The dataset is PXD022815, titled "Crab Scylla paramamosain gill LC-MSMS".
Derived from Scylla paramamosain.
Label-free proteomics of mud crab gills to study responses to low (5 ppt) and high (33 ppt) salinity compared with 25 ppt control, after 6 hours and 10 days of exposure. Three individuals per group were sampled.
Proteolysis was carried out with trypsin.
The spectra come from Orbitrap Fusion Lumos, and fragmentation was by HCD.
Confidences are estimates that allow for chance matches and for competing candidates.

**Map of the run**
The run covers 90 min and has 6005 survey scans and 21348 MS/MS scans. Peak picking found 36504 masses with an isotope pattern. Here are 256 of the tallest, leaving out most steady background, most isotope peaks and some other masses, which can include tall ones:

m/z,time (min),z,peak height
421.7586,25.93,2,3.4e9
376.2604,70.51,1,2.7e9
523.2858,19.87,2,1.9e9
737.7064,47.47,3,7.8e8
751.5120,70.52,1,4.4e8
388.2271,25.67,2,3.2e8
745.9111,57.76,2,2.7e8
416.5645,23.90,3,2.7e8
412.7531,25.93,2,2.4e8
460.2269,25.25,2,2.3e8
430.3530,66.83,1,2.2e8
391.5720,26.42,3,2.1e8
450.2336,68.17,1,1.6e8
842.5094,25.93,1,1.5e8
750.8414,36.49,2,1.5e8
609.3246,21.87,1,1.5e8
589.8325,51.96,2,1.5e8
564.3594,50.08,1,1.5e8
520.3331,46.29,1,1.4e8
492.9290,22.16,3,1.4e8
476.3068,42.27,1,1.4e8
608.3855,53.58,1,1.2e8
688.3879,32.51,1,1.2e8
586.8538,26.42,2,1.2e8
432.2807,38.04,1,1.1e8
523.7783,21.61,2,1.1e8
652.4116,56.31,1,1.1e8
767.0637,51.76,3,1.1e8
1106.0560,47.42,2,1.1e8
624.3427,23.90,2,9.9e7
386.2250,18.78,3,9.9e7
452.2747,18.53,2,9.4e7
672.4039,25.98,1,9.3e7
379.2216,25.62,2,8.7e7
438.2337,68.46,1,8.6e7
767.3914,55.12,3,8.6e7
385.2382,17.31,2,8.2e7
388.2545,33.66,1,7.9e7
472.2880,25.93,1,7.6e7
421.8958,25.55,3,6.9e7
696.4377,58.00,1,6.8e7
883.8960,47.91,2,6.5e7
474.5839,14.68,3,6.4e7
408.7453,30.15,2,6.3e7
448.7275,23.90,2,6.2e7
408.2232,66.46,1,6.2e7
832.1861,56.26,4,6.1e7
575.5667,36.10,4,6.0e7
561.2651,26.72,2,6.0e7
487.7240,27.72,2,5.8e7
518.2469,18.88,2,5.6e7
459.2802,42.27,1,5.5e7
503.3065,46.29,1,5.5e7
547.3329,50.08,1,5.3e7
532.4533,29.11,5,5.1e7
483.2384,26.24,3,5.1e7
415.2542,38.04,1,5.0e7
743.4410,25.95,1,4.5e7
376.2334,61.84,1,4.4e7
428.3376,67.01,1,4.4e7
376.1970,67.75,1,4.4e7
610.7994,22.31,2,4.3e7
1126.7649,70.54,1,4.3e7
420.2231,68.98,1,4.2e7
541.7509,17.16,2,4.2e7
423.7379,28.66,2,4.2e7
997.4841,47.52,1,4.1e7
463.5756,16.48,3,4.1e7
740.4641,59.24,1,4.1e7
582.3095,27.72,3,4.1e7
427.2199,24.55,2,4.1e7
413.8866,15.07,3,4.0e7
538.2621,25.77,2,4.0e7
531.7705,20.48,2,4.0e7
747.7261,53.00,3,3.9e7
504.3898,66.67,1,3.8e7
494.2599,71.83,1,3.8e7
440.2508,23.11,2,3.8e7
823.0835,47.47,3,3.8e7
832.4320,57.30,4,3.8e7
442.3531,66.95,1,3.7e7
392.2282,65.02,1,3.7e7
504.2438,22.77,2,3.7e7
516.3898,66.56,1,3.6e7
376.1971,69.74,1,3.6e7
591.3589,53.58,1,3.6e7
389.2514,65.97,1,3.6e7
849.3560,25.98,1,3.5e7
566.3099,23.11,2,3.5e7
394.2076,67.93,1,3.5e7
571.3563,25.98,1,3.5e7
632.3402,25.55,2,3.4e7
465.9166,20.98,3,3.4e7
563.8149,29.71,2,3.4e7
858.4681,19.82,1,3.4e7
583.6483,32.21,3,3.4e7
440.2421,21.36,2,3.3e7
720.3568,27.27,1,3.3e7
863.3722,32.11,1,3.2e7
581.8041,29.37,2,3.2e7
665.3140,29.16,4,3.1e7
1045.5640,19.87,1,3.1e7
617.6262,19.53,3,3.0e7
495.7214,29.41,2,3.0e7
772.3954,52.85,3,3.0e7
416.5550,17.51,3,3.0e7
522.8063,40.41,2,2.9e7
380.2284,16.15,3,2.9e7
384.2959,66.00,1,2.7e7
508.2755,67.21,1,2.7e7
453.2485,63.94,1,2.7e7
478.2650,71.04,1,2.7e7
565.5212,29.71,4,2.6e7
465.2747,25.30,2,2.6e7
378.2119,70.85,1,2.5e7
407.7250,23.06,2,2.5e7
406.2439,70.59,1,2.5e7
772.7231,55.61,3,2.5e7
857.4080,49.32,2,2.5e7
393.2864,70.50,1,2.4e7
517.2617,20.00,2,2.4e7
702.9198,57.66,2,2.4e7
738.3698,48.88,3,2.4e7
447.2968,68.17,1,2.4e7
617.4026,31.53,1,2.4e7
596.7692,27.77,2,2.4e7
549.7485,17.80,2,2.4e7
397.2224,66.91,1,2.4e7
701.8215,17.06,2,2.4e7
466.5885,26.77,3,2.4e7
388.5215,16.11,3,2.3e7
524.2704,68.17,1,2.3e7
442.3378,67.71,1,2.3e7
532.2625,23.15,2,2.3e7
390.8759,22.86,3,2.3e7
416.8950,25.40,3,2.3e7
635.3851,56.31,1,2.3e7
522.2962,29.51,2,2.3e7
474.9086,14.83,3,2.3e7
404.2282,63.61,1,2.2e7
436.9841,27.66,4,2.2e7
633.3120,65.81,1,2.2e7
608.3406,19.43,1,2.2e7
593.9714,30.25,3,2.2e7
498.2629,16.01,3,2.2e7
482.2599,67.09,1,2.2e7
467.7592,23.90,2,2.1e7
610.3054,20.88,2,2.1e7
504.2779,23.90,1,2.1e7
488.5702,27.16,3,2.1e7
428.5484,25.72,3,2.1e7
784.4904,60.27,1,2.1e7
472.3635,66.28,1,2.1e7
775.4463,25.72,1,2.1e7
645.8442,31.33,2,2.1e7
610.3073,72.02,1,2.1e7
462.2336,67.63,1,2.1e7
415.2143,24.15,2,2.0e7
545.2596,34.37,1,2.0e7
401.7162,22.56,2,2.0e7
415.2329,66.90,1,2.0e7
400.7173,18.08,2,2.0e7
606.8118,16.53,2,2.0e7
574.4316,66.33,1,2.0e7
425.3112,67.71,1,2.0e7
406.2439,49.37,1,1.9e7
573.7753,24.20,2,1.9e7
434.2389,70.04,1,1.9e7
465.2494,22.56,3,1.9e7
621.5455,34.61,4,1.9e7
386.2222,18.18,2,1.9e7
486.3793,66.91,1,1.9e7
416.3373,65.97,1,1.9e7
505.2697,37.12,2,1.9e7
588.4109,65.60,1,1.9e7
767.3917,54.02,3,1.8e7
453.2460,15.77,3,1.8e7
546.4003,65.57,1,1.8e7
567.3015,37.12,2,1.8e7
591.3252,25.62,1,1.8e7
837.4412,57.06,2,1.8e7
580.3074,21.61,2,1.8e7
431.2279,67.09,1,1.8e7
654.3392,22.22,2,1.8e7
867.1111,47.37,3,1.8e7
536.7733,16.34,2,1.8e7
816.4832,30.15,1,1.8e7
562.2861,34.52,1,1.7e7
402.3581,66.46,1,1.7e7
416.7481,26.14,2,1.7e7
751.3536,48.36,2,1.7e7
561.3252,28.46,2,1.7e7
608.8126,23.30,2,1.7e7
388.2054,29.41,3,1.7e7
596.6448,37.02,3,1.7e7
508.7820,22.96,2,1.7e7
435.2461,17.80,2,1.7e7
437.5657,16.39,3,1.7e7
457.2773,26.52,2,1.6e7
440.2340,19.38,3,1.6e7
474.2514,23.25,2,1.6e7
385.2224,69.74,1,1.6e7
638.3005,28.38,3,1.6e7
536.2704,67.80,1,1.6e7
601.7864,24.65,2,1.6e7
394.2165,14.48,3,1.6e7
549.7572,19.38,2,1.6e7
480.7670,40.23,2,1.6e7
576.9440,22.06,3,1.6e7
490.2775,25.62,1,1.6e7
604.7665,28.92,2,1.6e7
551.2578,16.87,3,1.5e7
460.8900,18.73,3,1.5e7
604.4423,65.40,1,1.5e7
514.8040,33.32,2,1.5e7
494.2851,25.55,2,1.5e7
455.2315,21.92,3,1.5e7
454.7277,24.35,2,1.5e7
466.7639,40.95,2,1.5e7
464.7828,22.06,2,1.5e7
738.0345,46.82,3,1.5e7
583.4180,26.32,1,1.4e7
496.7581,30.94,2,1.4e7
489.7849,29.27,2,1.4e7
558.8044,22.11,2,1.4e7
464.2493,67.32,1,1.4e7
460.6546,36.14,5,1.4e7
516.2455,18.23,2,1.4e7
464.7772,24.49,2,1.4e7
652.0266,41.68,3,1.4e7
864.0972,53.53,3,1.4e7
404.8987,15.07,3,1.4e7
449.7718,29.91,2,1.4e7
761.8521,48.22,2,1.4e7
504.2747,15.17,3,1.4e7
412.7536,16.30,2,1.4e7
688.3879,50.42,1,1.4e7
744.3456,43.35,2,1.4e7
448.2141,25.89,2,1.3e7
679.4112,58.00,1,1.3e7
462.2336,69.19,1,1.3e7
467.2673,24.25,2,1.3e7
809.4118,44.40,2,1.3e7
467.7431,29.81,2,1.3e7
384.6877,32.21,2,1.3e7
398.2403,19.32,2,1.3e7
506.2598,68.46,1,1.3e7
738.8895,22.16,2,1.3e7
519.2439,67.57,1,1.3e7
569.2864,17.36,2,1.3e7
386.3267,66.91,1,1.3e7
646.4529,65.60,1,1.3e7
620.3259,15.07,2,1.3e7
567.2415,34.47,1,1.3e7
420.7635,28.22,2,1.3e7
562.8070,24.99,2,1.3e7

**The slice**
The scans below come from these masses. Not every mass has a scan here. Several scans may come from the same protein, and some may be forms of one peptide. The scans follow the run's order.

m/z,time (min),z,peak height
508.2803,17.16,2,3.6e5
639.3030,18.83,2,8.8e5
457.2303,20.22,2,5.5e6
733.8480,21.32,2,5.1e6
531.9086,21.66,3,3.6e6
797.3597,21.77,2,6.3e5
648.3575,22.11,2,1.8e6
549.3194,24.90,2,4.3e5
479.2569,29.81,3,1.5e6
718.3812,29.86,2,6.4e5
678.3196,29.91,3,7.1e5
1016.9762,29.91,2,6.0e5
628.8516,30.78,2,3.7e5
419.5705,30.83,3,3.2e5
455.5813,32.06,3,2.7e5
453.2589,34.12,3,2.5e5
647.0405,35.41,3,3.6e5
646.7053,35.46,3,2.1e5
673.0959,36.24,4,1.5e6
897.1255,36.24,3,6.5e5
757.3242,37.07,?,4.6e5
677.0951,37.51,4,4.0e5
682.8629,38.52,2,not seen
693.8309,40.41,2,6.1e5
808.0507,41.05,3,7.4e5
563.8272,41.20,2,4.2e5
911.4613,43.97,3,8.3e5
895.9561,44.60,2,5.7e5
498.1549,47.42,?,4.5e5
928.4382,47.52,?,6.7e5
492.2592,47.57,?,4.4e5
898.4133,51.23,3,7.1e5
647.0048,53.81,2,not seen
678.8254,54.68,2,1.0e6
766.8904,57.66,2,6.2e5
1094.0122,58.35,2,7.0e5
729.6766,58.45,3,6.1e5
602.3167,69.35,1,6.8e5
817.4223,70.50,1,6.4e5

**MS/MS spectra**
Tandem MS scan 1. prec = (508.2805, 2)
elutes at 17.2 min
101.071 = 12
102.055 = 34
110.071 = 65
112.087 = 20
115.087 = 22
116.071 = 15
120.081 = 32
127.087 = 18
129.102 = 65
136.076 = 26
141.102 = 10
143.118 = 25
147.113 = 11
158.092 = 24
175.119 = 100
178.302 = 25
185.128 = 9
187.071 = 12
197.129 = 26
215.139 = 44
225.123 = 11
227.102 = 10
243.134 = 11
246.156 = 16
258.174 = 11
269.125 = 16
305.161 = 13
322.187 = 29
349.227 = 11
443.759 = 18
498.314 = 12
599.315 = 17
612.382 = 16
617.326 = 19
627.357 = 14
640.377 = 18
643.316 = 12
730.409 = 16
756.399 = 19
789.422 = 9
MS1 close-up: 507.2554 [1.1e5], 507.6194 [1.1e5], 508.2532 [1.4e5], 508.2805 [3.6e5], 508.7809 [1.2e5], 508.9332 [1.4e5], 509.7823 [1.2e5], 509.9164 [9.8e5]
Peaks accounted for:
175.12 → y1
617.33 → y5
730.41 → y6
443.76 → y7++
599.32 → b5
158.09 → y1-NH3
269.13 → b2-NH3
102.06 → a1
112.09 → imm(R-NH3)
Proposed peptide: ERLAELER
How sure: very high
Alternative assignments: none

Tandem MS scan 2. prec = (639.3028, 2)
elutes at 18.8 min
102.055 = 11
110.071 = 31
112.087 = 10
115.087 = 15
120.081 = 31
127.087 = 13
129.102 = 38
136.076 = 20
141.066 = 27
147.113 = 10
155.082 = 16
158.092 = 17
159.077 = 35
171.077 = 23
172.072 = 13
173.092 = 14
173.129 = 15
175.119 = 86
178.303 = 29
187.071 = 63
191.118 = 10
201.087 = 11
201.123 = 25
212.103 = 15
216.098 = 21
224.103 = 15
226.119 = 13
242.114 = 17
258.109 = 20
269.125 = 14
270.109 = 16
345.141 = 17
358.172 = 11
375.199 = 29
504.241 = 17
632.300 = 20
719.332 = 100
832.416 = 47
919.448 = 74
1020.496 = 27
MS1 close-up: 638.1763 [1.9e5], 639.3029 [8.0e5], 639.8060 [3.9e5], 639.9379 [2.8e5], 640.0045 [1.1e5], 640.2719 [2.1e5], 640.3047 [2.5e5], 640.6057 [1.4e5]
Peaks accounted for:
175.12 → y1
375.20 → y3
504.24 → y4
632.30 → y5
719.33 → y6
832.42 → y7
919.45 → y8
1020.50 → y9
187.07 → b2
258.11 → b3
158.09 → y1-NH3
358.17 → y3-NH3
159.08 → a2
155.08 → internal AT-H2O
173.09 → internal AT
173.13 → internal SL-CO
201.09 → internal EA
201.12 → internal SL
216.10 → internal SQ
345.14 → internal SQE
102.06 → imm(E)
112.09 → imm(R-NH3)
Proposed peptide: ADATSLSQEAER
How sure: very high
Alternative assignments: none

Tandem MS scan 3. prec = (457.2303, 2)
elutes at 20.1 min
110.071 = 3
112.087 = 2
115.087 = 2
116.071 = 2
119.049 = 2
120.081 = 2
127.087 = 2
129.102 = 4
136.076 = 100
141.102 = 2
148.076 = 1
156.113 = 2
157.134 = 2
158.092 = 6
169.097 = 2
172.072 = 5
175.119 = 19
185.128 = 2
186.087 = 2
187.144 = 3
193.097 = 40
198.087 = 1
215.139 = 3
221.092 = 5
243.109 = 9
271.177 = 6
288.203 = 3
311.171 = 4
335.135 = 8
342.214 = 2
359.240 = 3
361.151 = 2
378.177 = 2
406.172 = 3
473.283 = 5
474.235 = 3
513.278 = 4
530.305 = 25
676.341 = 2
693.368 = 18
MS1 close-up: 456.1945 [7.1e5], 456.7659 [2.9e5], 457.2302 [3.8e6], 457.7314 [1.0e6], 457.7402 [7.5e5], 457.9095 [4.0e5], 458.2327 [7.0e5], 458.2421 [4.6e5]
Peaks accounted for:
175.12 → y1
288.20 → y2
359.24 → y3
473.28 → y4
530.31 → y5
693.37 → y6
221.09 → b2
158.09 → y1-NH3
271.18 → y2-NH3
342.21 → y3-NH3
513.28 → y5-NH3
676.34 → y6-NH3
193.10 → a2
157.13 → internal AL-CO
172.07 → internal GN
185.13 → internal AL
186.09 → internal NA
243.11 → internal GNA
335.14 → internal YGN
406.17 → internal YGNA
112.09 → imm(R-NH3)
136.08 → imm(Y)
Proposed peptide: GYYGNALR
How sure: very high
Alternative assignments: none

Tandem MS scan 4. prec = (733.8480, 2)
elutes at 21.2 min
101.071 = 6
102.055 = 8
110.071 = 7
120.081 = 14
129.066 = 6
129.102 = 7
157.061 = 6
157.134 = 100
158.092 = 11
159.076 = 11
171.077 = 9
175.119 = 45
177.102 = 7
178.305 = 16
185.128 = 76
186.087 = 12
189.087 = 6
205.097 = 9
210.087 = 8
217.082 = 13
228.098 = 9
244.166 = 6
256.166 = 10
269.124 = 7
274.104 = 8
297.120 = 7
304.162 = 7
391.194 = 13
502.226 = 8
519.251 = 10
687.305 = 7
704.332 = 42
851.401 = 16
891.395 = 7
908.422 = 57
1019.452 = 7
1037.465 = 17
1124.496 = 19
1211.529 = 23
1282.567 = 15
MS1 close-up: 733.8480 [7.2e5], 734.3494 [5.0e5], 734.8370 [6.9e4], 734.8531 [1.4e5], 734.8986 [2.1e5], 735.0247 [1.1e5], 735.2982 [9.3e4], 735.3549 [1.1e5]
Peaks accounted for:
175.12 → y1
304.16 → y2
391.19 → y3
519.25 → y4
704.33 → y6
851.40 → y7
908.42 → y8
1037.47 → y9
1124.50 → y10
1211.53 → y11
1282.57 → y12
185.13 → b2
256.17 → b3
158.09 → y1-NH3
502.23 → y4-NH3
687.31 → y6-NH3
891.40 → y8-NH3
1019.45 → y9-H2O
157.13 → a2
159.08 → internal AS
177.10 → internal GF-CO
186.09 → internal GQ
189.09 → internal SE-CO
205.10 → internal GF
217.08 → internal SE
274.10 → internal SEG
101.07 → imm(Q)
102.06 → imm(E)
120.08 → imm(F)
Proposed peptide: ALASSEGFGQQSER
How sure: very high
Alternative assignments: none

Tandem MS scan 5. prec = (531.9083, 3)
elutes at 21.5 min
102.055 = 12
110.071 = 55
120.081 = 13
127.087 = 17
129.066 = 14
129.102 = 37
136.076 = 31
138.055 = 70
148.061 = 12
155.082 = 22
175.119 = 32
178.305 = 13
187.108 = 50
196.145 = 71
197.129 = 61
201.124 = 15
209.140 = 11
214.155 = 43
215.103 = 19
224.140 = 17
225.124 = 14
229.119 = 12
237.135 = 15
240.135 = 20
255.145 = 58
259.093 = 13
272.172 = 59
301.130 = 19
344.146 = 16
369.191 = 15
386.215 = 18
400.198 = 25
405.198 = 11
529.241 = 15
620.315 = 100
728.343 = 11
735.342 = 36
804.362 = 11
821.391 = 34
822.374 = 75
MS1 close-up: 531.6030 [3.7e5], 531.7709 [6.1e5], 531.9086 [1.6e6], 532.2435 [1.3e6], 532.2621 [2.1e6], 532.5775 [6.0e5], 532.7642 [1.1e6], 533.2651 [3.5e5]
Peaks accounted for:
148.06 → y1
405.20 → y3
259.09 → y2-H2O
155.08 → b2-CH4SO
102.06 → imm(E)
110.07 → imm(H)
136.08 → imm(Y)
Proposed peptide: AM[+15.9949]DVEVYHVEKEE
How sure: low
Alternative assignments: none

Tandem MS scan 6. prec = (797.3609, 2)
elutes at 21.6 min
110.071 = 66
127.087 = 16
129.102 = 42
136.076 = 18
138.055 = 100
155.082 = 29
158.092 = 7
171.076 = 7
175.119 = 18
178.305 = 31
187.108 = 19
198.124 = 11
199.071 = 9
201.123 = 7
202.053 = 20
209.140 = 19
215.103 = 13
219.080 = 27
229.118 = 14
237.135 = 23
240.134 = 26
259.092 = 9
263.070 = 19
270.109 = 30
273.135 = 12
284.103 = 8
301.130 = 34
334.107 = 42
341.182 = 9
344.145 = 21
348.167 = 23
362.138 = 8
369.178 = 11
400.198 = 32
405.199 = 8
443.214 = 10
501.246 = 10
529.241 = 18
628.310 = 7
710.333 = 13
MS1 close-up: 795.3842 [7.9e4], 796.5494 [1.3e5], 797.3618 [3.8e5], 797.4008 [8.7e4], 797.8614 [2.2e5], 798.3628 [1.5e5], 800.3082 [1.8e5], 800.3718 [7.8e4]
Peaks accounted for:
405.20 → y3
219.08 → b2
334.11 → b3
259.09 → y2-H2O
155.08 → b2-CH4SO
270.11 → b3-CH4SO
369.18 → b4-CH4SO
344.15 → internal DVE
362.14 → internal M[+15.9949]DV
400.20 → internal VYH
443.21 → internal DVEV
529.24 → internal EVYH
110.07 → imm(H)
136.08 → imm(Y)
Proposed peptide: AM[+15.9949]DVEVYHVEKEE
How sure: high
Alternative assignments: none

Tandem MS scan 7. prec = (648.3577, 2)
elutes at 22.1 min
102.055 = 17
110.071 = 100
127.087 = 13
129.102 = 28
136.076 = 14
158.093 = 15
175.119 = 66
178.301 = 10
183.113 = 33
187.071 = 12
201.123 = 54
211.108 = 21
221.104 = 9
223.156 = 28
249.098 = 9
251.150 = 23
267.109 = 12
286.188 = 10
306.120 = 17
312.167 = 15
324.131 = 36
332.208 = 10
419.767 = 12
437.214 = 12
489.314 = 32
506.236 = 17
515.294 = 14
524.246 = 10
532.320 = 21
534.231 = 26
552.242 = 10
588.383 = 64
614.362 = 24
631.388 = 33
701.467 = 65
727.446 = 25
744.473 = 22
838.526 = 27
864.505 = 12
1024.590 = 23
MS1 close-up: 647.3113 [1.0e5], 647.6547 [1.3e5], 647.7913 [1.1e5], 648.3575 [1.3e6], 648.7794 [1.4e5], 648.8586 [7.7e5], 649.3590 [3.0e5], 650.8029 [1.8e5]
Peaks accounted for:
175.12 → y1
267.11 → b2
524.25 → b4
158.09 → y1-NH3
286.19 → y2-NH3
249.10 → b2-H2O
506.24 → b4-H2O
102.06 → imm(E)
110.07 → imm(H)
Proposed peptide: HEKELEQVKR
How sure: high
Alternative assignments: none

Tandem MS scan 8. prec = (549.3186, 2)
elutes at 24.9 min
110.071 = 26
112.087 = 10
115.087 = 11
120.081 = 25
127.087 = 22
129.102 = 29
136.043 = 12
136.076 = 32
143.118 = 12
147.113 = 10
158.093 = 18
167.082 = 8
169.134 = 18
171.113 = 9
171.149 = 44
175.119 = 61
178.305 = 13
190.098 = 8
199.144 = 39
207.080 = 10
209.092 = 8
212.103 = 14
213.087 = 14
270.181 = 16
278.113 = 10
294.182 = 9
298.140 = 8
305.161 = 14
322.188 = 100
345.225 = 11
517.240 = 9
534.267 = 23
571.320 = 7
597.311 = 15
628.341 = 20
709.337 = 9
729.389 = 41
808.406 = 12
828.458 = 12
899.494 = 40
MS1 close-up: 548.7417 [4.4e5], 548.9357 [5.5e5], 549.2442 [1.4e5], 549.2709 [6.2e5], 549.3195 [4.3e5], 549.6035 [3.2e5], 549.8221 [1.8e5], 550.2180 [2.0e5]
Peaks accounted for:
175.12 → y1
345.23 → y3
571.32 → y5
628.34 → y6
729.39 → y7
828.46 → y8
899.49 → y9
199.14 → b2
270.18 → b3
158.09 → y1-NH3
171.15 → a2
298.14 → internal PEA
112.09 → imm(R-NH3)
Proposed peptide: VVAVTGPEAVR
How sure: very high
Alternative assignments: none

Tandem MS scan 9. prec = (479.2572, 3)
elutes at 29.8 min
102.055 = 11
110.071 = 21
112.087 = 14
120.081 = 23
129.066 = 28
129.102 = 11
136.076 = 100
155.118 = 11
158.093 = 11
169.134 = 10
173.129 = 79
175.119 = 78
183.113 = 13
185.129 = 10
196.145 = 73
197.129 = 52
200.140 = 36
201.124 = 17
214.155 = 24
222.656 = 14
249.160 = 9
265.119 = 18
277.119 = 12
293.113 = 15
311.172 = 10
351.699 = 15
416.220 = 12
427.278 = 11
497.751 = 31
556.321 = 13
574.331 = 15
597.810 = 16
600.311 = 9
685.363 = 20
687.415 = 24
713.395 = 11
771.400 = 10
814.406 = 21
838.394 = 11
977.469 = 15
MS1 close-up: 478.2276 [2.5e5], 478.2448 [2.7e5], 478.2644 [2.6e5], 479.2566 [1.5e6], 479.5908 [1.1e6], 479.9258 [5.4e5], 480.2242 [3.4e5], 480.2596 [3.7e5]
Peaks accounted for:
175.12 → y1
222.66 → y3++
351.70 → y5++
416.22 → y6++
497.75 → y7++
597.81 → y9++
158.09 → y1-NH3
427.28 → y3-NH3
556.32 → y4-NH3
685.36 → y5-NH3
814.41 → y6-NH3
977.47 → y7-NH3
311.17 → b3-H2O
214.16 → a2
173.13 → internal IS-CO
183.11 → internal IS-H2O
201.12 → internal IS
265.12 → internal YE-CO
293.11 → internal YE
102.06 → imm(E)
112.09 → imm(R-NH3)
136.08 → imm(Y)
Proposed peptide: QISLYEEEIRR
How sure: very high
Alternative assignments: none

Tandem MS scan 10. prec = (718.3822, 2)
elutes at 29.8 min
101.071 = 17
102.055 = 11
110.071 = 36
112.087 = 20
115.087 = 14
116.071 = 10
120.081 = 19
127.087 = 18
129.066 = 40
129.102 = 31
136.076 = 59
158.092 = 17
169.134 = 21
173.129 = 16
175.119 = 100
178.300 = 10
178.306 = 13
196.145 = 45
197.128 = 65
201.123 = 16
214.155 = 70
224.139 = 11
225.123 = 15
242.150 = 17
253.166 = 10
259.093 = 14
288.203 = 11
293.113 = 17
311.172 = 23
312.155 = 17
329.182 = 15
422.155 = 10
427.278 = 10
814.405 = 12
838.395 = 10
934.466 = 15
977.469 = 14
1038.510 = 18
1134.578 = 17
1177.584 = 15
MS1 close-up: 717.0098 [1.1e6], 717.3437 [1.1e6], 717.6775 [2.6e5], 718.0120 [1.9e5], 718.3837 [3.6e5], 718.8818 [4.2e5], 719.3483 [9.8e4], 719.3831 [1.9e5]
Peaks accounted for:
175.12 → y1
242.15 → b2
329.18 → b3
158.09 → y1-NH3
427.28 → y3-NH3
814.41 → y6-NH3
977.47 → y7-NH3
1177.58 → y9-NH3
224.14 → b2-H2O
225.12 → b2-NH3
311.17 → b3-H2O
312.16 → b3-NH3
101.07 → a1
214.16 → a2
173.13 → internal IS-CO
201.12 → internal IS
259.09 → internal EE
293.11 → internal YE
422.16 → internal YEE
102.06 → imm(E)
112.09 → imm(R-NH3)
136.08 → imm(Y)
Proposed peptide: QISLYEEEIRR
How sure: high
Alternative assignments: none

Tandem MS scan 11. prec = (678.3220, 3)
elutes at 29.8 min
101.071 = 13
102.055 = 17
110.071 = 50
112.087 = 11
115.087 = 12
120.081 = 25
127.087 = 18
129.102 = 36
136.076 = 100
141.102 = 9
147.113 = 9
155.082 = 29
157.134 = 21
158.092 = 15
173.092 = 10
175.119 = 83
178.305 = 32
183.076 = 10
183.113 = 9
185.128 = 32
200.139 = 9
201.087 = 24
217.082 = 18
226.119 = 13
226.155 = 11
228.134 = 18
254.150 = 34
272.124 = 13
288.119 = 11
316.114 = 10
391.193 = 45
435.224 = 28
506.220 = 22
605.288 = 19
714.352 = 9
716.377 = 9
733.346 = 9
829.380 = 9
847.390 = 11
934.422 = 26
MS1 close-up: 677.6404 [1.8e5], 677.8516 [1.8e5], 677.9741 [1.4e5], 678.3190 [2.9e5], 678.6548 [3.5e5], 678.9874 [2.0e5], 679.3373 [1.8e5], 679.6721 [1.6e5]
Peaks accounted for:
175.12 → y1
391.19 → y3
506.22 → y4
605.29 → y5
733.35 → y6
847.39 → y7
934.42 → y8
185.13 → b2
158.09 → y1-NH3
829.38 → y7-H2O
157.13 → a2
272.12 → internal AEA
288.12 → internal TDA
316.11 → internal DAE
101.07 → imm(Q)
102.06 → imm(E)
112.09 → imm(R-NH3)
Proposed peptide: IAVTDAEAEAQSNQVDSER
How sure: high
Alternative assignments: none

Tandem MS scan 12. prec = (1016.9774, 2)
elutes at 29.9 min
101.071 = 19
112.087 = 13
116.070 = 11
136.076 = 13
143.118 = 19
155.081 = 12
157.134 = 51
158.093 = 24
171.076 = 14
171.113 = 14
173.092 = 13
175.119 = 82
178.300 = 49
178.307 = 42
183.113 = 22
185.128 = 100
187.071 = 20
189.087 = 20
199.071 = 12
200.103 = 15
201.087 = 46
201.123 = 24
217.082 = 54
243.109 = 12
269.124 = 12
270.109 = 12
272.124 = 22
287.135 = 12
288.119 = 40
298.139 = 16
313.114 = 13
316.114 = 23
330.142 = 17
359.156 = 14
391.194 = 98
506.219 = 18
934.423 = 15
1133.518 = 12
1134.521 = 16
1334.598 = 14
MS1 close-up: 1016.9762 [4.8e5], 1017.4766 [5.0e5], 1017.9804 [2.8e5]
The same neutral mass as scan 11, at another charge and at about the same time. Shared peaks include that scan's b2, y1, y3, y4 and y8.
Peaks accounted for:
175.12 → y1
391.19 → y3
506.22 → y4
934.42 → y8
1133.52 → y10
185.13 → b2
158.09 → y1-NH3
287.14 → y2-NH3
157.13 → a2
270.11 → internal TDA-H2O
272.12 → internal AEA
288.12 → internal TDA
316.11 → internal DAE
330.14 → internal QSN
101.07 → imm(Q)
112.09 → imm(R-NH3)
1134.52 → y10 isotope
Proposed peptide: IAVTDAEAEAQSNQVDSER
How sure: high
Alternative assignments: none

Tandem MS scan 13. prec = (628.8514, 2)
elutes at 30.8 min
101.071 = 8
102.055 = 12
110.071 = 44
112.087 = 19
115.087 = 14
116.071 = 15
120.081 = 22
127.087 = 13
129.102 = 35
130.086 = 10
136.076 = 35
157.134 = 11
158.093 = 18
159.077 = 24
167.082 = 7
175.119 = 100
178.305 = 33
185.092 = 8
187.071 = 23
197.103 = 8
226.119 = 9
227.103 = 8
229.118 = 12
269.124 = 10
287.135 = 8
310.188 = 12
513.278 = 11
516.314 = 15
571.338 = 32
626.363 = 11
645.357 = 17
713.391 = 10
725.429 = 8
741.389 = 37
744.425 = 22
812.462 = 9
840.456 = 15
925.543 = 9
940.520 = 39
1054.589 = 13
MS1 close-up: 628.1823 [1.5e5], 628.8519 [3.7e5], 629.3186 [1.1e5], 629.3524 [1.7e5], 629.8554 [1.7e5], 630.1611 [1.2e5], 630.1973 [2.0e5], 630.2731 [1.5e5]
Peaks accounted for:
175.12 → y1
516.31 → y4
645.36 → y5
744.43 → y6
571.34 → y10++
187.07 → b2
513.28 → b5
741.39 → b7
840.46 → b8
158.09 → y1-NH3
287.14 → y2-NH3
940.52 → y8-NH3
159.08 → a2
713.39 → a7
812.46 → a8
229.12 → internal VE
102.06 → imm(E)
112.09 → imm(R-NH3)
Proposed peptide: DALGRVEVIER
How sure: very high
Alternative assignments: none

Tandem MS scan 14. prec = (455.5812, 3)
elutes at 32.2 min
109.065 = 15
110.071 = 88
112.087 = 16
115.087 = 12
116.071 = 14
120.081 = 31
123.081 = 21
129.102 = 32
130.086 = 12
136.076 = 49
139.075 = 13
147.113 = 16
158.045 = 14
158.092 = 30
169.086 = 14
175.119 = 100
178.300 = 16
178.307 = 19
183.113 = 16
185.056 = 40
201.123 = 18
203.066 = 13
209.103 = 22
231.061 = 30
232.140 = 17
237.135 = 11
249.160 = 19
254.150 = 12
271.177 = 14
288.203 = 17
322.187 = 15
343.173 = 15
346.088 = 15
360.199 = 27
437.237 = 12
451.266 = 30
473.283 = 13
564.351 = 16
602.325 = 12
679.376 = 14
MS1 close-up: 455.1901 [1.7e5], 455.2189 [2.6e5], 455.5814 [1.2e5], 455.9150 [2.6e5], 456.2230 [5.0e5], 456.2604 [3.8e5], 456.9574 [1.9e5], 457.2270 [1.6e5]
Peaks accounted for:
175.12 → y1
232.14 → y2
360.20 → y3
473.28 → y4
602.33 → y5
158.09 → y1-NH3
343.17 → y3-NH3
322.19 → internal HAI
110.07 → imm(H)
112.09 → imm(R-NH3)
Proposed peptide: LNVHAIDELQGR
How sure: high
Alternative assignments: none

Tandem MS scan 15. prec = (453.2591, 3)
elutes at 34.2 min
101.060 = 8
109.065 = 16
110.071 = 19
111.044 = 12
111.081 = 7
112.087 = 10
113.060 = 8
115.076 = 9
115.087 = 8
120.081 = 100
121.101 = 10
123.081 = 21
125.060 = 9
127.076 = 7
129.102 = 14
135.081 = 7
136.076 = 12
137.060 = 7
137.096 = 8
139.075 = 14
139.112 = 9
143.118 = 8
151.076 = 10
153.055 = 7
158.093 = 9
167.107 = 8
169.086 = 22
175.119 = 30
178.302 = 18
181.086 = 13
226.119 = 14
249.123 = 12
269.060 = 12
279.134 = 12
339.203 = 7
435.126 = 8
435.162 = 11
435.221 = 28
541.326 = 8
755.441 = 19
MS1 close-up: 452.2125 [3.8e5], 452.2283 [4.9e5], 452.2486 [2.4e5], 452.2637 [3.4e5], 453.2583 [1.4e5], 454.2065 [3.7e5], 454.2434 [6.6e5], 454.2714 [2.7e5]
Peaks accounted for:
175.12 → y1
755.44 → y6
541.33 → y9++
158.09 → y1-NH3
249.12 → a2
339.20 → internal PQI
112.09 → imm(R-NH3)
120.08 → imm(F)
Proposed peptide: FEGLRPQIIER
How sure: low
Alternative assignments: none

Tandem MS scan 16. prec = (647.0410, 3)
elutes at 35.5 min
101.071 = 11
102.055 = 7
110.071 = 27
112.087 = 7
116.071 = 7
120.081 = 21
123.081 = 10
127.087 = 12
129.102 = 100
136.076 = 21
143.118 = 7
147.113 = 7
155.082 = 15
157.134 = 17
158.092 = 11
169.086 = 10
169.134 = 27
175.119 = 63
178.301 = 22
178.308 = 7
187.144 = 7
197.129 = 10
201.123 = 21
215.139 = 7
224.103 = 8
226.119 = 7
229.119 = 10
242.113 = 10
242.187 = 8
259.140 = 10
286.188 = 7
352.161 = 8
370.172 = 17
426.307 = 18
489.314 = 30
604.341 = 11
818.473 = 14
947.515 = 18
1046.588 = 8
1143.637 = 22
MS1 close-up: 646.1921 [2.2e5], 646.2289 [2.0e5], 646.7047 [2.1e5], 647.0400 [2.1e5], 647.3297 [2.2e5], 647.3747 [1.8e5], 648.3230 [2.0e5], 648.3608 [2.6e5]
Peaks accounted for:
175.12 → y1
489.31 → y4
604.34 → y5
818.47 → y7
947.52 → y8
1046.59 → y9
1143.64 → y10
426.31 → b4
158.09 → y1-NH3
286.19 → y2-NH3
157.13 → a2
224.10 → internal PGS-H2O
242.11 → internal PGS
370.17 → internal PGSQ
101.07 → imm(Q)
102.06 → imm(E)
112.09 → imm(R-NH3)
Proposed peptide: ALKLPGSQPVETLDSVKR as its M+1 isotope
How sure: high
Alternative assignments: none

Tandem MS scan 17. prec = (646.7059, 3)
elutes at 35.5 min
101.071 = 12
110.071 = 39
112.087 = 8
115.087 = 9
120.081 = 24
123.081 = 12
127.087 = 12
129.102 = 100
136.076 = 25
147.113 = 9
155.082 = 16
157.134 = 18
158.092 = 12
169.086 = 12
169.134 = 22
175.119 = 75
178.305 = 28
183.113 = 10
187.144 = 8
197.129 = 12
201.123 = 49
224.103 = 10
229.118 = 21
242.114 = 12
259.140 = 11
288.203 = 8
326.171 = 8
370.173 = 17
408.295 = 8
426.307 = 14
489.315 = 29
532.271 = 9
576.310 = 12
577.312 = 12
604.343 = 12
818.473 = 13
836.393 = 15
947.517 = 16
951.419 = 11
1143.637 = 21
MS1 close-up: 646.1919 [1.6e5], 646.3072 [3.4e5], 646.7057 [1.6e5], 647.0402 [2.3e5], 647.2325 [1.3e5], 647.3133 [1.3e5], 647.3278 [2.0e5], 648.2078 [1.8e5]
Peaks accounted for:
175.12 → y1
489.32 → y4
604.34 → y5
818.47 → y7
947.52 → y8
1143.64 → y10
426.31 → b4
158.09 → y1-NH3
408.30 → b4-H2O
157.13 → a2
224.10 → internal PGS-H2O
242.11 → internal PGS
326.17 → internal PVE
370.17 → internal PGSQ
101.07 → imm(Q)
112.09 → imm(R-NH3)
Proposed peptide: ALKLPGSQPVETLDSVKR
How sure: high
Alternative assignments: none

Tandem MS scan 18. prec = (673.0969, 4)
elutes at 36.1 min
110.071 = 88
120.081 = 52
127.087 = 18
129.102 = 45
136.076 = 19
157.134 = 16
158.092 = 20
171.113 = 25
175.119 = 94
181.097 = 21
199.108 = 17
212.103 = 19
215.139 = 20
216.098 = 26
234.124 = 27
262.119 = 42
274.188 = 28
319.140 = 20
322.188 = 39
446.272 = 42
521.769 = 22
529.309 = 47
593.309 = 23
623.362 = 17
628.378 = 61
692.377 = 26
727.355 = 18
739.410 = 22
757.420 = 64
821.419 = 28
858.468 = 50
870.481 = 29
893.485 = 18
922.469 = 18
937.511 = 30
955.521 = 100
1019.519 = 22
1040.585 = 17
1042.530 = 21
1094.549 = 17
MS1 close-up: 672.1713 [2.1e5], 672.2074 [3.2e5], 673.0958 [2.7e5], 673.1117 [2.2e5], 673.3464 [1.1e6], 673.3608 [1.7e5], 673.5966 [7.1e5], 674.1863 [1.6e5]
Peaks accounted for:
175.12 → y1
274.19 → y2
446.27 → y4
593.31 → y5
692.38 → y6
821.42 → y7
922.47 → y8
1019.52 → y9
322.19 → b3
1042.53 → b10
521.77 → b10++
158.09 → y1-NH3
529.31 → y5-CH4SO
628.38 → y6-CH4SO
757.42 → y7-CH4SO
858.47 → y8-CH4SO
955.52 → y9-CH4SO
157.13 → a2
171.11 → internal PT-CO
181.10 → internal PT-H2O
199.11 → internal PT
212.10 → internal NP
215.14 → internal IT
216.10 → internal TN
110.07 → imm(H)
120.08 → imm(F)
Proposed peptide: LAHKDFTATGVITNSNPTEVM[+15.9949]ATVR
How sure: high
Alternative assignments: none

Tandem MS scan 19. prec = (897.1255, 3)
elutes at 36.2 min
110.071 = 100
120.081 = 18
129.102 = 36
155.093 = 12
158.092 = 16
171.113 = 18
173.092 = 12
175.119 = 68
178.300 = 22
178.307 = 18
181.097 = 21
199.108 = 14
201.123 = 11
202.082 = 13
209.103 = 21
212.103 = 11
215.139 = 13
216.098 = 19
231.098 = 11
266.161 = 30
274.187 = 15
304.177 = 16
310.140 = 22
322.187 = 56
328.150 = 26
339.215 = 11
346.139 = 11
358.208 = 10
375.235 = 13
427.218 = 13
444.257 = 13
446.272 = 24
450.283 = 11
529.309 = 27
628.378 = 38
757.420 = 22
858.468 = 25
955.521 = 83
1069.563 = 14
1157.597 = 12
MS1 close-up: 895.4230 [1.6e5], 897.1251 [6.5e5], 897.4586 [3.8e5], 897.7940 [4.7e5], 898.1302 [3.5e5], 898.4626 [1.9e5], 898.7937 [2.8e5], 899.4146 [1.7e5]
The same neutral mass as scan 18, at another charge and at about the same time. Recurring here: that scan's b3, y1, y2 and y4.
Peaks accounted for:
175.12 → y1
274.19 → y2
375.24 → y3
446.27 → y4
322.19 → b3
450.28 → b4
158.09 → y1-NH3
358.21 → y3-NH3
529.31 → y5-CH4SO
628.38 → y6-CH4SO
757.42 → y7-CH4SO
858.47 → y8-CH4SO
955.52 → y9-CH4SO
1069.56 → y10-CH4SO
304.18 → b3-H2O
310.14 → internal PTE-H2O
328.15 → internal PTE
427.22 → internal PTEV
110.07 → imm(H)
120.08 → imm(F)
Proposed peptide: LAHKDFTATGVITNSNPTEVM[+15.9949]ATVR
How sure: high
Alternative assignments: none

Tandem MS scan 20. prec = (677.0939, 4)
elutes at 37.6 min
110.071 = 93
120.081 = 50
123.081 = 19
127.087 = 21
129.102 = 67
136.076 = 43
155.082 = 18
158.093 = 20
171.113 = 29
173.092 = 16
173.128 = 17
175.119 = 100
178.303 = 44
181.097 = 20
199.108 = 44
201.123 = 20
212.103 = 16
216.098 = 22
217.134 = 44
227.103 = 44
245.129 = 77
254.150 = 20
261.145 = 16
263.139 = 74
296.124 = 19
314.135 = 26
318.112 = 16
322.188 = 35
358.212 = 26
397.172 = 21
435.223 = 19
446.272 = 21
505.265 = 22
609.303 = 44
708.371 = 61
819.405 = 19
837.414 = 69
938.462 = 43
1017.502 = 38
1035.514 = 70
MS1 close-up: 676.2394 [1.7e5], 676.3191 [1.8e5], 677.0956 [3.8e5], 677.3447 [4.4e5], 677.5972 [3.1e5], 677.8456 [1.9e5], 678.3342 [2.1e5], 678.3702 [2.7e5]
Peaks accounted for:
175.12 → y1
446.27 → y4
609.30 → y5
708.37 → y6
837.41 → y7
938.46 → y8
1035.51 → y9
322.19 → b3
158.09 → y1-NH3
358.21 → y3-NH3
819.41 → y7-H2O
1017.50 → y9-H2O
217.13 → b4-NH3++
155.08 → internal TA-H2O
171.11 → internal PT-CO
173.09 → internal TA
173.13 → internal TV-CO
181.10 → internal PT-H2O
199.11 → internal PT
201.12 → internal TV
212.10 → internal NP
216.10 → internal TN
110.07 → imm(H)
120.08 → imm(F)
Proposed peptide: LAHKDFTATGVITNSNPTEVM[+31.9898]ATVR
How sure: low
Alternative assignments: none

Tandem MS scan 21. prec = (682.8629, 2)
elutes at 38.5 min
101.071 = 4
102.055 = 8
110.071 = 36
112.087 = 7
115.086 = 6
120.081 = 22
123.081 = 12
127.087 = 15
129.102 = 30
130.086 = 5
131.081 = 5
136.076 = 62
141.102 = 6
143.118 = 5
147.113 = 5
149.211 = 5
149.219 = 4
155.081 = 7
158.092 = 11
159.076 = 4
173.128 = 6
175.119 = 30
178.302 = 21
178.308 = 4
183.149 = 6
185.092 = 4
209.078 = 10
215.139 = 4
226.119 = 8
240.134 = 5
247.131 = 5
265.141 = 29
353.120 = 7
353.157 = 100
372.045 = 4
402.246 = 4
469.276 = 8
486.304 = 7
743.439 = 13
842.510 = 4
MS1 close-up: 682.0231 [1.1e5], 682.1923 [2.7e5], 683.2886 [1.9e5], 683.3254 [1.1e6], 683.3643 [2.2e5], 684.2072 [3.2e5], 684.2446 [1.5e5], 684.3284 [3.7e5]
Peaks accounted for:
175.12 → y1
486.30 → y4
743.44 → y7
842.51 → y8
159.08 → b2
158.09 → y1-NH3
469.28 → y4-NH3
131.08 → a2
112.09 → imm(R-NH3)
136.08 → imm(Y)
Proposed peptide: SAYNSVGSLPLTR
How sure: high
Alternative assignments: none

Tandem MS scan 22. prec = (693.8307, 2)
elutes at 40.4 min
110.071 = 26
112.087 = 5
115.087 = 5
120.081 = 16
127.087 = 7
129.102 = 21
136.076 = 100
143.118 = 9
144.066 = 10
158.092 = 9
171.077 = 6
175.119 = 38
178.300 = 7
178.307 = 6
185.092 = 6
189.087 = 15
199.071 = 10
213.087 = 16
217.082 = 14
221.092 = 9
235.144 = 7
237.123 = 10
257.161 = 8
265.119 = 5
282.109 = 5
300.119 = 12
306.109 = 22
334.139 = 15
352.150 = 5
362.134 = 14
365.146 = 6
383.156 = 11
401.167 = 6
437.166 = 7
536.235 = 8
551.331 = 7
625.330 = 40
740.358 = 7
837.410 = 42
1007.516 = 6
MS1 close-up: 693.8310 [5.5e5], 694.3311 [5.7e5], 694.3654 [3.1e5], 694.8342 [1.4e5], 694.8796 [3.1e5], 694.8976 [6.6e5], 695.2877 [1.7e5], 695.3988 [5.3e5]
Peaks accounted for:
175.12 → y1
625.33 → y5
740.36 → y6
837.41 → y7
1007.52 → y9
217.08 → b2
437.17 → b4
158.09 → y1-NH3
257.16 → y2-NH3
199.07 → b2-H2O
362.13 → b3-H2O
189.09 → a2
352.15 → a3
185.09 → internal PD-CO
213.09 → internal PD
221.09 → internal YG
237.12 → internal TY-CO
265.12 → internal TY
282.11 → internal PDS-H2O
300.12 → internal PDS
401.17 → internal PDST
112.09 → imm(R-NH3)
136.08 → imm(Y)
Proposed peptide: DTYGIPDSTYVR
How sure: very high
Alternative assignments: none

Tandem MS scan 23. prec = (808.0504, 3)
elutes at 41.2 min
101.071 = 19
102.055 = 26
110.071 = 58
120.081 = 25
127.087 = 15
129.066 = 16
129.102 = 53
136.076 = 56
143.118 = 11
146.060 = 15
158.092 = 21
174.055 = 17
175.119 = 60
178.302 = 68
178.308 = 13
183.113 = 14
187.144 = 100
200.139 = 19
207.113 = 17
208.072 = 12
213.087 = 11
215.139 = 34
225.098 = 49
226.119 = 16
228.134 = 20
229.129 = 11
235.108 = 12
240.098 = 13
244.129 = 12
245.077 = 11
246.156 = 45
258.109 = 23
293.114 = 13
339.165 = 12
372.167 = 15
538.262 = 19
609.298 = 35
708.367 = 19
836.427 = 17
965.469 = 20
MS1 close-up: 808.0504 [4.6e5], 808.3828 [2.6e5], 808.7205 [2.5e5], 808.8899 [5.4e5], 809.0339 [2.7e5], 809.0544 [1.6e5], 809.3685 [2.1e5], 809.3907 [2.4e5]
Peaks accounted for:
175.12 → y1
246.16 → y2
538.26 → y4
609.30 → y5
708.37 → y6
836.43 → y7
965.47 → y8
215.14 → b2
158.09 → y1-NH3
229.13 → y2-NH3
187.14 → a2
200.14 → internal NI-CO
207.11 → internal AY-CO
228.13 → internal NI
235.11 → internal AY
240.10 → internal QE-H2O
244.13 → internal DK
245.08 → internal ED
258.11 → internal QE
293.11 → internal YE
101.07 → imm(Q)
102.06 → imm(E)
136.08 → imm(Y)
Proposed peptide: TLADKQEDEAENIEQVAYEAR
How sure: high
Alternative assignments: none

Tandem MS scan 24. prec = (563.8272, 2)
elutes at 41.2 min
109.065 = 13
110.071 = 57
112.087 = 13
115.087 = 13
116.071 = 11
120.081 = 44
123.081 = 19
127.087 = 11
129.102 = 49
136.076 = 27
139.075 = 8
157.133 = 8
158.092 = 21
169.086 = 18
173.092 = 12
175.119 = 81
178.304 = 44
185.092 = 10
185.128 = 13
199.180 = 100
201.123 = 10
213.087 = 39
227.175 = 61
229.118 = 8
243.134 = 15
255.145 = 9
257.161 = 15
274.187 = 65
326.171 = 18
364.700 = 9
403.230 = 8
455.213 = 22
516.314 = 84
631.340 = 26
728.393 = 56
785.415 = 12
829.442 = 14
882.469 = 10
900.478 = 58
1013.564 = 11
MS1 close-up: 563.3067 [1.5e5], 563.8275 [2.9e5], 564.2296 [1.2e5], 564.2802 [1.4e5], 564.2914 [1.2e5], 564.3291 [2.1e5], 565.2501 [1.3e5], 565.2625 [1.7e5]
Peaks accounted for:
175.12 → y1
274.19 → y2
403.23 → y3
516.31 → y4
631.34 → y5
728.39 → y6
364.70 → y6++
829.44 → y7
900.48 → y8
1013.56 → y9
227.18 → b2
158.09 → y1-NH3
257.16 → y2-NH3
882.47 → y8-H2O
199.18 → a2
157.13 → internal LA-CO
173.09 → internal AT
185.09 → internal PD-CO
185.13 → internal LA
201.12 → internal DL-CO
213.09 → internal PD
229.12 → internal DL
243.13 → internal LE
326.17 → internal PDL
455.21 → internal PDLE
112.09 → imm(R-NH3)
Proposed peptide: ILATPDLEVR
How sure: very high
Alternative assignments: none

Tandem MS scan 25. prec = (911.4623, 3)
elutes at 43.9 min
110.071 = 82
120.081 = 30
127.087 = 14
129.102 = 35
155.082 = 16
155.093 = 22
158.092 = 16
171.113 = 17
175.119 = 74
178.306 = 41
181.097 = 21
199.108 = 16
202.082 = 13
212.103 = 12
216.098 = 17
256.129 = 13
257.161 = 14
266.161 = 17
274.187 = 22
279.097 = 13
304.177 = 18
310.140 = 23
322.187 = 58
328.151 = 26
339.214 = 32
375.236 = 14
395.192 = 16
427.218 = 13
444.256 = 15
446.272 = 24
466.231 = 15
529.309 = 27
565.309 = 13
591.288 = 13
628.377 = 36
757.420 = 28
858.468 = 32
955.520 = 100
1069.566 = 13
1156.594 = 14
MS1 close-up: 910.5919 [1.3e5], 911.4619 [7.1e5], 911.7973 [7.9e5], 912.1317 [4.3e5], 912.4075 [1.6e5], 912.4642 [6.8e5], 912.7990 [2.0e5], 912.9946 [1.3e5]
Peaks accounted for: none
Proposed peptide: not identified

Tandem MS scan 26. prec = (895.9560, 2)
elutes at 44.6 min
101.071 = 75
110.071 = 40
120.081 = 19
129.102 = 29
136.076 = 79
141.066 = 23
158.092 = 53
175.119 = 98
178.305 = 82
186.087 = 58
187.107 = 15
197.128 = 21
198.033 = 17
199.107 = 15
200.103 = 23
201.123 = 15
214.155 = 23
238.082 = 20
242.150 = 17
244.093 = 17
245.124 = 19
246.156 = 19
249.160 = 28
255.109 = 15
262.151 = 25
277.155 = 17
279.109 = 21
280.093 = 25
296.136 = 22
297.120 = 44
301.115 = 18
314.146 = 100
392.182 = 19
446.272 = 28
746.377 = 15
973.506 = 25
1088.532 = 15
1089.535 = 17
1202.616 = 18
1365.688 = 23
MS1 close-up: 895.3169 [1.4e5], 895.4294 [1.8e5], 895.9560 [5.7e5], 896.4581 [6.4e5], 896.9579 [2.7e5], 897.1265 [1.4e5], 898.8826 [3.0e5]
Peaks accounted for:
175.12 → y1
262.15 → y2
446.27 → y4
746.38 → y7
973.51 → y9
1088.53 → y10
186.09 → b2
314.15 → b3
245.12 → y2-NH3
296.14 → b3-H2O
297.12 → b3-NH3
158.09 → a2
200.10 → internal AQ
201.12 → internal LS
214.16 → internal QL-CO
242.15 → internal QL
244.09 → internal NE
249.16 → internal LY-CO
277.16 → internal LY
301.12 → internal GNE
392.18 → internal YLD
101.07 → imm(Q)
136.08 → imm(Y)
1089.54 → y10 isotope
Proposed peptide: NAQLYLDVQGNEALSR
How sure: very high
Alternative assignments: none

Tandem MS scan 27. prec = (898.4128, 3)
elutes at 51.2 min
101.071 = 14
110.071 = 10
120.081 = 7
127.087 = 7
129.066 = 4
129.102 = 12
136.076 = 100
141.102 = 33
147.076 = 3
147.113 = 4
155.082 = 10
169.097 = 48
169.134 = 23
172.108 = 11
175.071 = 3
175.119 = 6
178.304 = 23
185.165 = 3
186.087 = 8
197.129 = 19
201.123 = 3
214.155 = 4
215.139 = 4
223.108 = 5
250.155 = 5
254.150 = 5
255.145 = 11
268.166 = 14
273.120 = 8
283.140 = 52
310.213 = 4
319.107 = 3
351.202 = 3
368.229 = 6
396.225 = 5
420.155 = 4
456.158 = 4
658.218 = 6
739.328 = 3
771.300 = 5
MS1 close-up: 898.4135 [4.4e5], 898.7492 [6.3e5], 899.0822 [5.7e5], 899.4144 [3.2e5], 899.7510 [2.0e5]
Peaks accounted for: none
Proposed peptide: unidentified

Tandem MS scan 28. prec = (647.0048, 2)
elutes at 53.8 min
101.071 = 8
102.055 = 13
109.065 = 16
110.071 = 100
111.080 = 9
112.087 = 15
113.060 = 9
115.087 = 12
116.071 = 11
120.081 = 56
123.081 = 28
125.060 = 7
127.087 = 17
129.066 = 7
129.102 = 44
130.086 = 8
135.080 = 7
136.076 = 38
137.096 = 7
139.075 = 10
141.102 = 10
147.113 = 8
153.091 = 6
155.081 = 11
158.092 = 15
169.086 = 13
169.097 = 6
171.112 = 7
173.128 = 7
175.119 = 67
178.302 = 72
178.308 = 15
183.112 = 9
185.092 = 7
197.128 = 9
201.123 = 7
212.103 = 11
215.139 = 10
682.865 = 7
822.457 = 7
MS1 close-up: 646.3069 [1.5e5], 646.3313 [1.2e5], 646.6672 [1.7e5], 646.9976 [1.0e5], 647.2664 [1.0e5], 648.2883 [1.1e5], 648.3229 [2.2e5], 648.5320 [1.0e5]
Peaks accounted for: none
Proposed peptide: no peptide assigned

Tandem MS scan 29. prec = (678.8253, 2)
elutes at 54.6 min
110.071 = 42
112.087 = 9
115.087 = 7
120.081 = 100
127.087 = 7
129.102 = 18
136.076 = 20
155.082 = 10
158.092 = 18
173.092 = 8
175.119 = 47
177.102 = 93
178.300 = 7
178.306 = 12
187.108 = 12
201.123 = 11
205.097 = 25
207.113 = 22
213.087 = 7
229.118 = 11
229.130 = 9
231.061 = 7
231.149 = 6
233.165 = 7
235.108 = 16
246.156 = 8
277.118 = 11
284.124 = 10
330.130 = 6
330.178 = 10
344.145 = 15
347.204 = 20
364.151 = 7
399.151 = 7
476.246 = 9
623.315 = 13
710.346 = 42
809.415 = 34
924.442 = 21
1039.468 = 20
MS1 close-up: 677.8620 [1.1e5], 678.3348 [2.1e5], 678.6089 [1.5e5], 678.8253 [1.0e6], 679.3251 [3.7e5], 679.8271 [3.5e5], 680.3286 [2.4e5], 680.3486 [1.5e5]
Peaks accounted for:
175.12 → y1
246.16 → y2
347.20 → y3
476.25 → y4
623.32 → y5
710.35 → y6
809.42 → y7
924.44 → y8
1039.47 → y9
205.10 → b2
158.09 → y1-NH3
229.13 → y2-NH3
330.18 → y3-NH3
177.10 → a2
155.08 → internal TA-H2O
173.09 → internal TA
187.11 → internal VS
201.12 → internal LD-CO
207.11 → internal SF-CO
229.12 → internal LD
231.06 → internal DD
235.11 → internal SF
277.12 → internal FE
330.13 → internal DDV
344.15 → internal LDD
364.15 → internal SFE
112.09 → imm(R-NH3)
120.08 → imm(F)
Proposed peptide: GFLDDVSFETAR
How sure: very high
Alternative assignments: none

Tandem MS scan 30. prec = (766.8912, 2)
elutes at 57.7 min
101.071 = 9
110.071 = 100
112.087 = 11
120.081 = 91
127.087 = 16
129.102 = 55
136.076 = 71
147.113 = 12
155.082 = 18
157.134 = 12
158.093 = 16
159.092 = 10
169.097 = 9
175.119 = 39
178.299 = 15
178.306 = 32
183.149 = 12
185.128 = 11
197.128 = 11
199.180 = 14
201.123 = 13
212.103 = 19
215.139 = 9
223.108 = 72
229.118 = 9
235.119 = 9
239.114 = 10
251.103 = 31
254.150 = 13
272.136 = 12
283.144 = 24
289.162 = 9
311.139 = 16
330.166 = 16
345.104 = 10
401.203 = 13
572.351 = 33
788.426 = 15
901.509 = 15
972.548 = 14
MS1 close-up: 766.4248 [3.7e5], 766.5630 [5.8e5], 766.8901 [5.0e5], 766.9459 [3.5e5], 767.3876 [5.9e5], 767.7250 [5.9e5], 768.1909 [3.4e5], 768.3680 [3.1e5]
Peaks accounted for:
175.12 → y1
289.16 → y3
572.35 → y6
788.43 → y8
901.51 → y9
972.55 → y10
251.10 → b2
158.09 → y1-NH3
272.14 → y3-NH3
223.11 → a2
157.13 → internal AI-CO
185.13 → internal AI
197.13 → internal IT-H2O
201.12 → internal DL-CO
215.14 → internal IT
229.12 → internal DL
283.14 → internal YF-CO
311.14 → internal YF
330.17 → internal ITD
401.20 → internal AITD
112.09 → imm(R-NH3)
120.08 → imm(F)
136.08 → imm(Y)
Proposed peptide: SYFYAITDLAVGGR
How sure: very high
Alternative assignments: none

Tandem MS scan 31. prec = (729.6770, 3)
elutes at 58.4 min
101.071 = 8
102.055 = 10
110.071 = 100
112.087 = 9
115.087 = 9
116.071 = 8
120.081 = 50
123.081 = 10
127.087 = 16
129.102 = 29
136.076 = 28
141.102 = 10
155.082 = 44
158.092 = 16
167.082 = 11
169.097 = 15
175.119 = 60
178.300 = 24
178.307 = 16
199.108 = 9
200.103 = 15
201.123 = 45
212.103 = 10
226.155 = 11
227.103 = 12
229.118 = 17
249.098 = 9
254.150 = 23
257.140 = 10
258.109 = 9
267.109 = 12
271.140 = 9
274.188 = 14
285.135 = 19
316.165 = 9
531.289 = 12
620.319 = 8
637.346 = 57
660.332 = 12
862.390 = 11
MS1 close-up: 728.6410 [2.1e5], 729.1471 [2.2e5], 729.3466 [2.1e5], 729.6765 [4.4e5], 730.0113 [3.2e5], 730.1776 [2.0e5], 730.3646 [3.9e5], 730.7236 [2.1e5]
Peaks accounted for:
175.12 → y1
274.19 → y2
531.29 → y5
660.33 → y6
862.39 → y8
229.12 → b2
158.09 → y1-NH3
257.14 → y5-H2O++
201.12 → a2
258.11 → internal EAG
271.14 → internal AQA
101.07 → imm(Q)
102.06 → imm(E)
112.09 → imm(R-NH3)
Proposed peptide: DIAQAAQEIANEASDEAGEVR
How sure: high
Alternative assignments: none

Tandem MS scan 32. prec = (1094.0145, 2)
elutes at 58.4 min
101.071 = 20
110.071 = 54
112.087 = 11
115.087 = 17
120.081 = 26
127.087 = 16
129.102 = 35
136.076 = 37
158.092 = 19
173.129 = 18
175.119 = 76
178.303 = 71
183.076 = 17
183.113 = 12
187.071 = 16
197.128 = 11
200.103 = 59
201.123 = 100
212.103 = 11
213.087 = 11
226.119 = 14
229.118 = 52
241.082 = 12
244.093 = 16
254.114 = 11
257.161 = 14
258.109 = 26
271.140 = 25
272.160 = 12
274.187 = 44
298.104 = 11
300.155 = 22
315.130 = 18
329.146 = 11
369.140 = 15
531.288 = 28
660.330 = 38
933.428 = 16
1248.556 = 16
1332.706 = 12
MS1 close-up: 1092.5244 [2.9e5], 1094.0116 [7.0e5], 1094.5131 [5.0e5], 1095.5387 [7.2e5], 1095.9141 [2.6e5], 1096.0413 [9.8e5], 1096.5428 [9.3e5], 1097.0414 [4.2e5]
The same neutral mass as scan 31, in a different charge state and at about the same time. Shared peaks include scan 31's b2, y1, y2, y5 and y6.
Peaks accounted for:
175.12 → y1
274.19 → y2
531.29 → y5
660.33 → y6
933.43 → y9
229.12 → b2
300.16 → b3
158.09 → y1-NH3
257.16 → y2-NH3
201.12 → a2
272.16 → a3
258.11 → internal EAG
271.14 → internal AQA
315.13 → internal ANE
329.15 → internal AQE
101.07 → imm(Q)
112.09 → imm(R-NH3)
Proposed peptide: DIAQAAQEIANEASDEAGEVR
How sure: high
Alternative assignments: none

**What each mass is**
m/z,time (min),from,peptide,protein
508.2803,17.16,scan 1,ERLAELER,Laminin subunit gamma-1 (A0AAW0U5X4)
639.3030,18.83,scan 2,ADATSLSQEAER,Laminin subunit gamma-1 (A0AAW0U5X4)
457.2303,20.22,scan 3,GYYGNALR,Laminin subunit gamma-1 (A0AAW0U5X4)
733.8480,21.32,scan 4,ALASSEGFGQQSER,Laminin subunit gamma-1 (A0AAW0U5X4)
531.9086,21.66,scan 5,AM[+15.9949]DVEVYHVEKEE (uncertain),"Tyrosinase copper-binding domain-containing protein (A0AAW0T3R8), if the peptide is right"
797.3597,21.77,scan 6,AM[+15.9949]DVEVYHVEKEE,Tyrosinase copper-binding domain-containing protein (A0AAW0T3R8)
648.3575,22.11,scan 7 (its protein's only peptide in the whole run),HEKELEQVKR,Protein kinase domain-containing protein (A0AAW0V7G5) (rests on one peptide)
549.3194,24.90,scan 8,VVAVTGPEAVR,Alanine--tRNA ligase (A0AAW0TF76)
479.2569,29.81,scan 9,QISLYEEEIRR,Laminin subunit gamma-1 (A0AAW0U5X4)
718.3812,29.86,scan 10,QISLYEEEIRR,Laminin subunit gamma-1 (A0AAW0U5X4)
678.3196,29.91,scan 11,IAVTDAEAEAQSNQVDSER,Ubiquitin-activating enzyme E1 C-terminal domain-containing protein (A0AAW0UCH6)
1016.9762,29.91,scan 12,IAVTDAEAEAQSNQVDSER,Ubiquitin-activating enzyme E1 C-terminal domain-containing protein (A0AAW0UCH6)
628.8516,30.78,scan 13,DALGRVEVIER,Laminin subunit gamma-1 (A0AAW0U5X4)
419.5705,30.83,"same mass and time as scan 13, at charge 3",DALGRVEVIER,Laminin subunit gamma-1 (A0AAW0U5X4)
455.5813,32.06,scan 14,LNVHAIDELQGR,Alanine--tRNA ligase (A0AAW0TF76)
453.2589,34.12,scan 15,FEGLRPQIIER (uncertain),"Coatomer subunit beta (A0AAW0V761), if the peptide is right"
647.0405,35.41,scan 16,ALKLPGSQPVETLDSVKR as its M+1 isotope,Ubiquitin-activating enzyme E1 C-terminal domain-containing protein (A0AAW0UCH6)
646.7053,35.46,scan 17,ALKLPGSQPVETLDSVKR,Ubiquitin-activating enzyme E1 C-terminal domain-containing protein (A0AAW0UCH6)
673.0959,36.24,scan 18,LAHKDFTATGVITNSNPTEVM[+15.9949]ATVR,Tyrosinase copper-binding domain-containing protein (A0AAW0T3R8)
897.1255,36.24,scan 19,LAHKDFTATGVITNSNPTEVM[+15.9949]ATVR,Tyrosinase copper-binding domain-containing protein (A0AAW0T3R8)
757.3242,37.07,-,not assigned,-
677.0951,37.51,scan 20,LAHKDFTATGVITNSNPTEVM[+31.9898]ATVR (only a guess),"Tyrosinase copper-binding domain-containing protein (A0AAW0T3R8), if the peptide is right"
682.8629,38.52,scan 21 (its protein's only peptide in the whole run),SAYNSVGSLPLTR,Peptidase M3A/M3B catalytic domain-containing protein (A0AAW0UUQ1) (rests on one peptide)
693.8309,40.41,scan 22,DTYGIPDSTYVR,Laminin subunit gamma-1 (A0AAW0U5X4)
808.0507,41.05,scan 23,TLADKQEDEAENIEQVAYEAR,Laminin subunit gamma-1 (A0AAW0U5X4)
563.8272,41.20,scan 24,ILATPDLEVR,Coatomer subunit beta (A0AAW0V761)
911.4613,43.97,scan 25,not assigned,-
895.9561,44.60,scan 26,NAQLYLDVQGNEALSR,Laminin subunit gamma-1 (A0AAW0U5X4)
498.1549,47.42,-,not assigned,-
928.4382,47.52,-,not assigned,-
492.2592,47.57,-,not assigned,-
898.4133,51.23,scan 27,not assigned,-
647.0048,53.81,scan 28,not assigned,-
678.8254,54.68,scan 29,GFLDDVSFETAR,Laminin subunit gamma-1 (A0AAW0U5X4)
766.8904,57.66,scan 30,SYFYAITDLAVGGR,Laminin subunit gamma-1 (A0AAW0U5X4)
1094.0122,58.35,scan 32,DIAQAAQEIANEASDEAGEVR,Laminin subunit gamma-1 (A0AAW0U5X4)
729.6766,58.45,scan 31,DIAQAAQEIANEASDEAGEVR,Laminin subunit gamma-1 (A0AAW0U5X4)
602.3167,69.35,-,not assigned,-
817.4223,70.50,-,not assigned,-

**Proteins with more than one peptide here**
- Scans 1, 2, 3, 4, 9, 10, 13, 22, 23, 26, 29, 30, 31 and 32: 12 peptides of Laminin subunit gamma-1 (O3P69_006102, A0AAW0U5X4). These scans cover residues 206-217, 293-306, 700-711, 792-799, 1081-1088, 1190-1219, 1229-1249, 1330-1341, 1432-1442, 1470-1490 and 1617-1627 of its 1654 residues.
- Scans 6, 18 and 19: 2 peptides of Tyrosinase copper-binding domain-containing protein (O3P69_015327, A0AAW0T3R8). These scans cover residues 478-502 and 665-677 of its 677 residues. Scans 5 and 20 may belong here too.
- Scans 8 and 14: 2 peptides of Alanine--tRNA ligase (O3P69_010690, A0AAW0TF76). These scans cover residues 485-496 and 772-782 of its 1220 residues.
- Scans 11, 12, 16 and 17: 2 peptides of Ubiquitin-activating enzyme E1 C-terminal domain-containing protein (O3P69_005128, A0AAW0UCH6). These scans cover residues 26-43 and 157-175 of its 352 residues.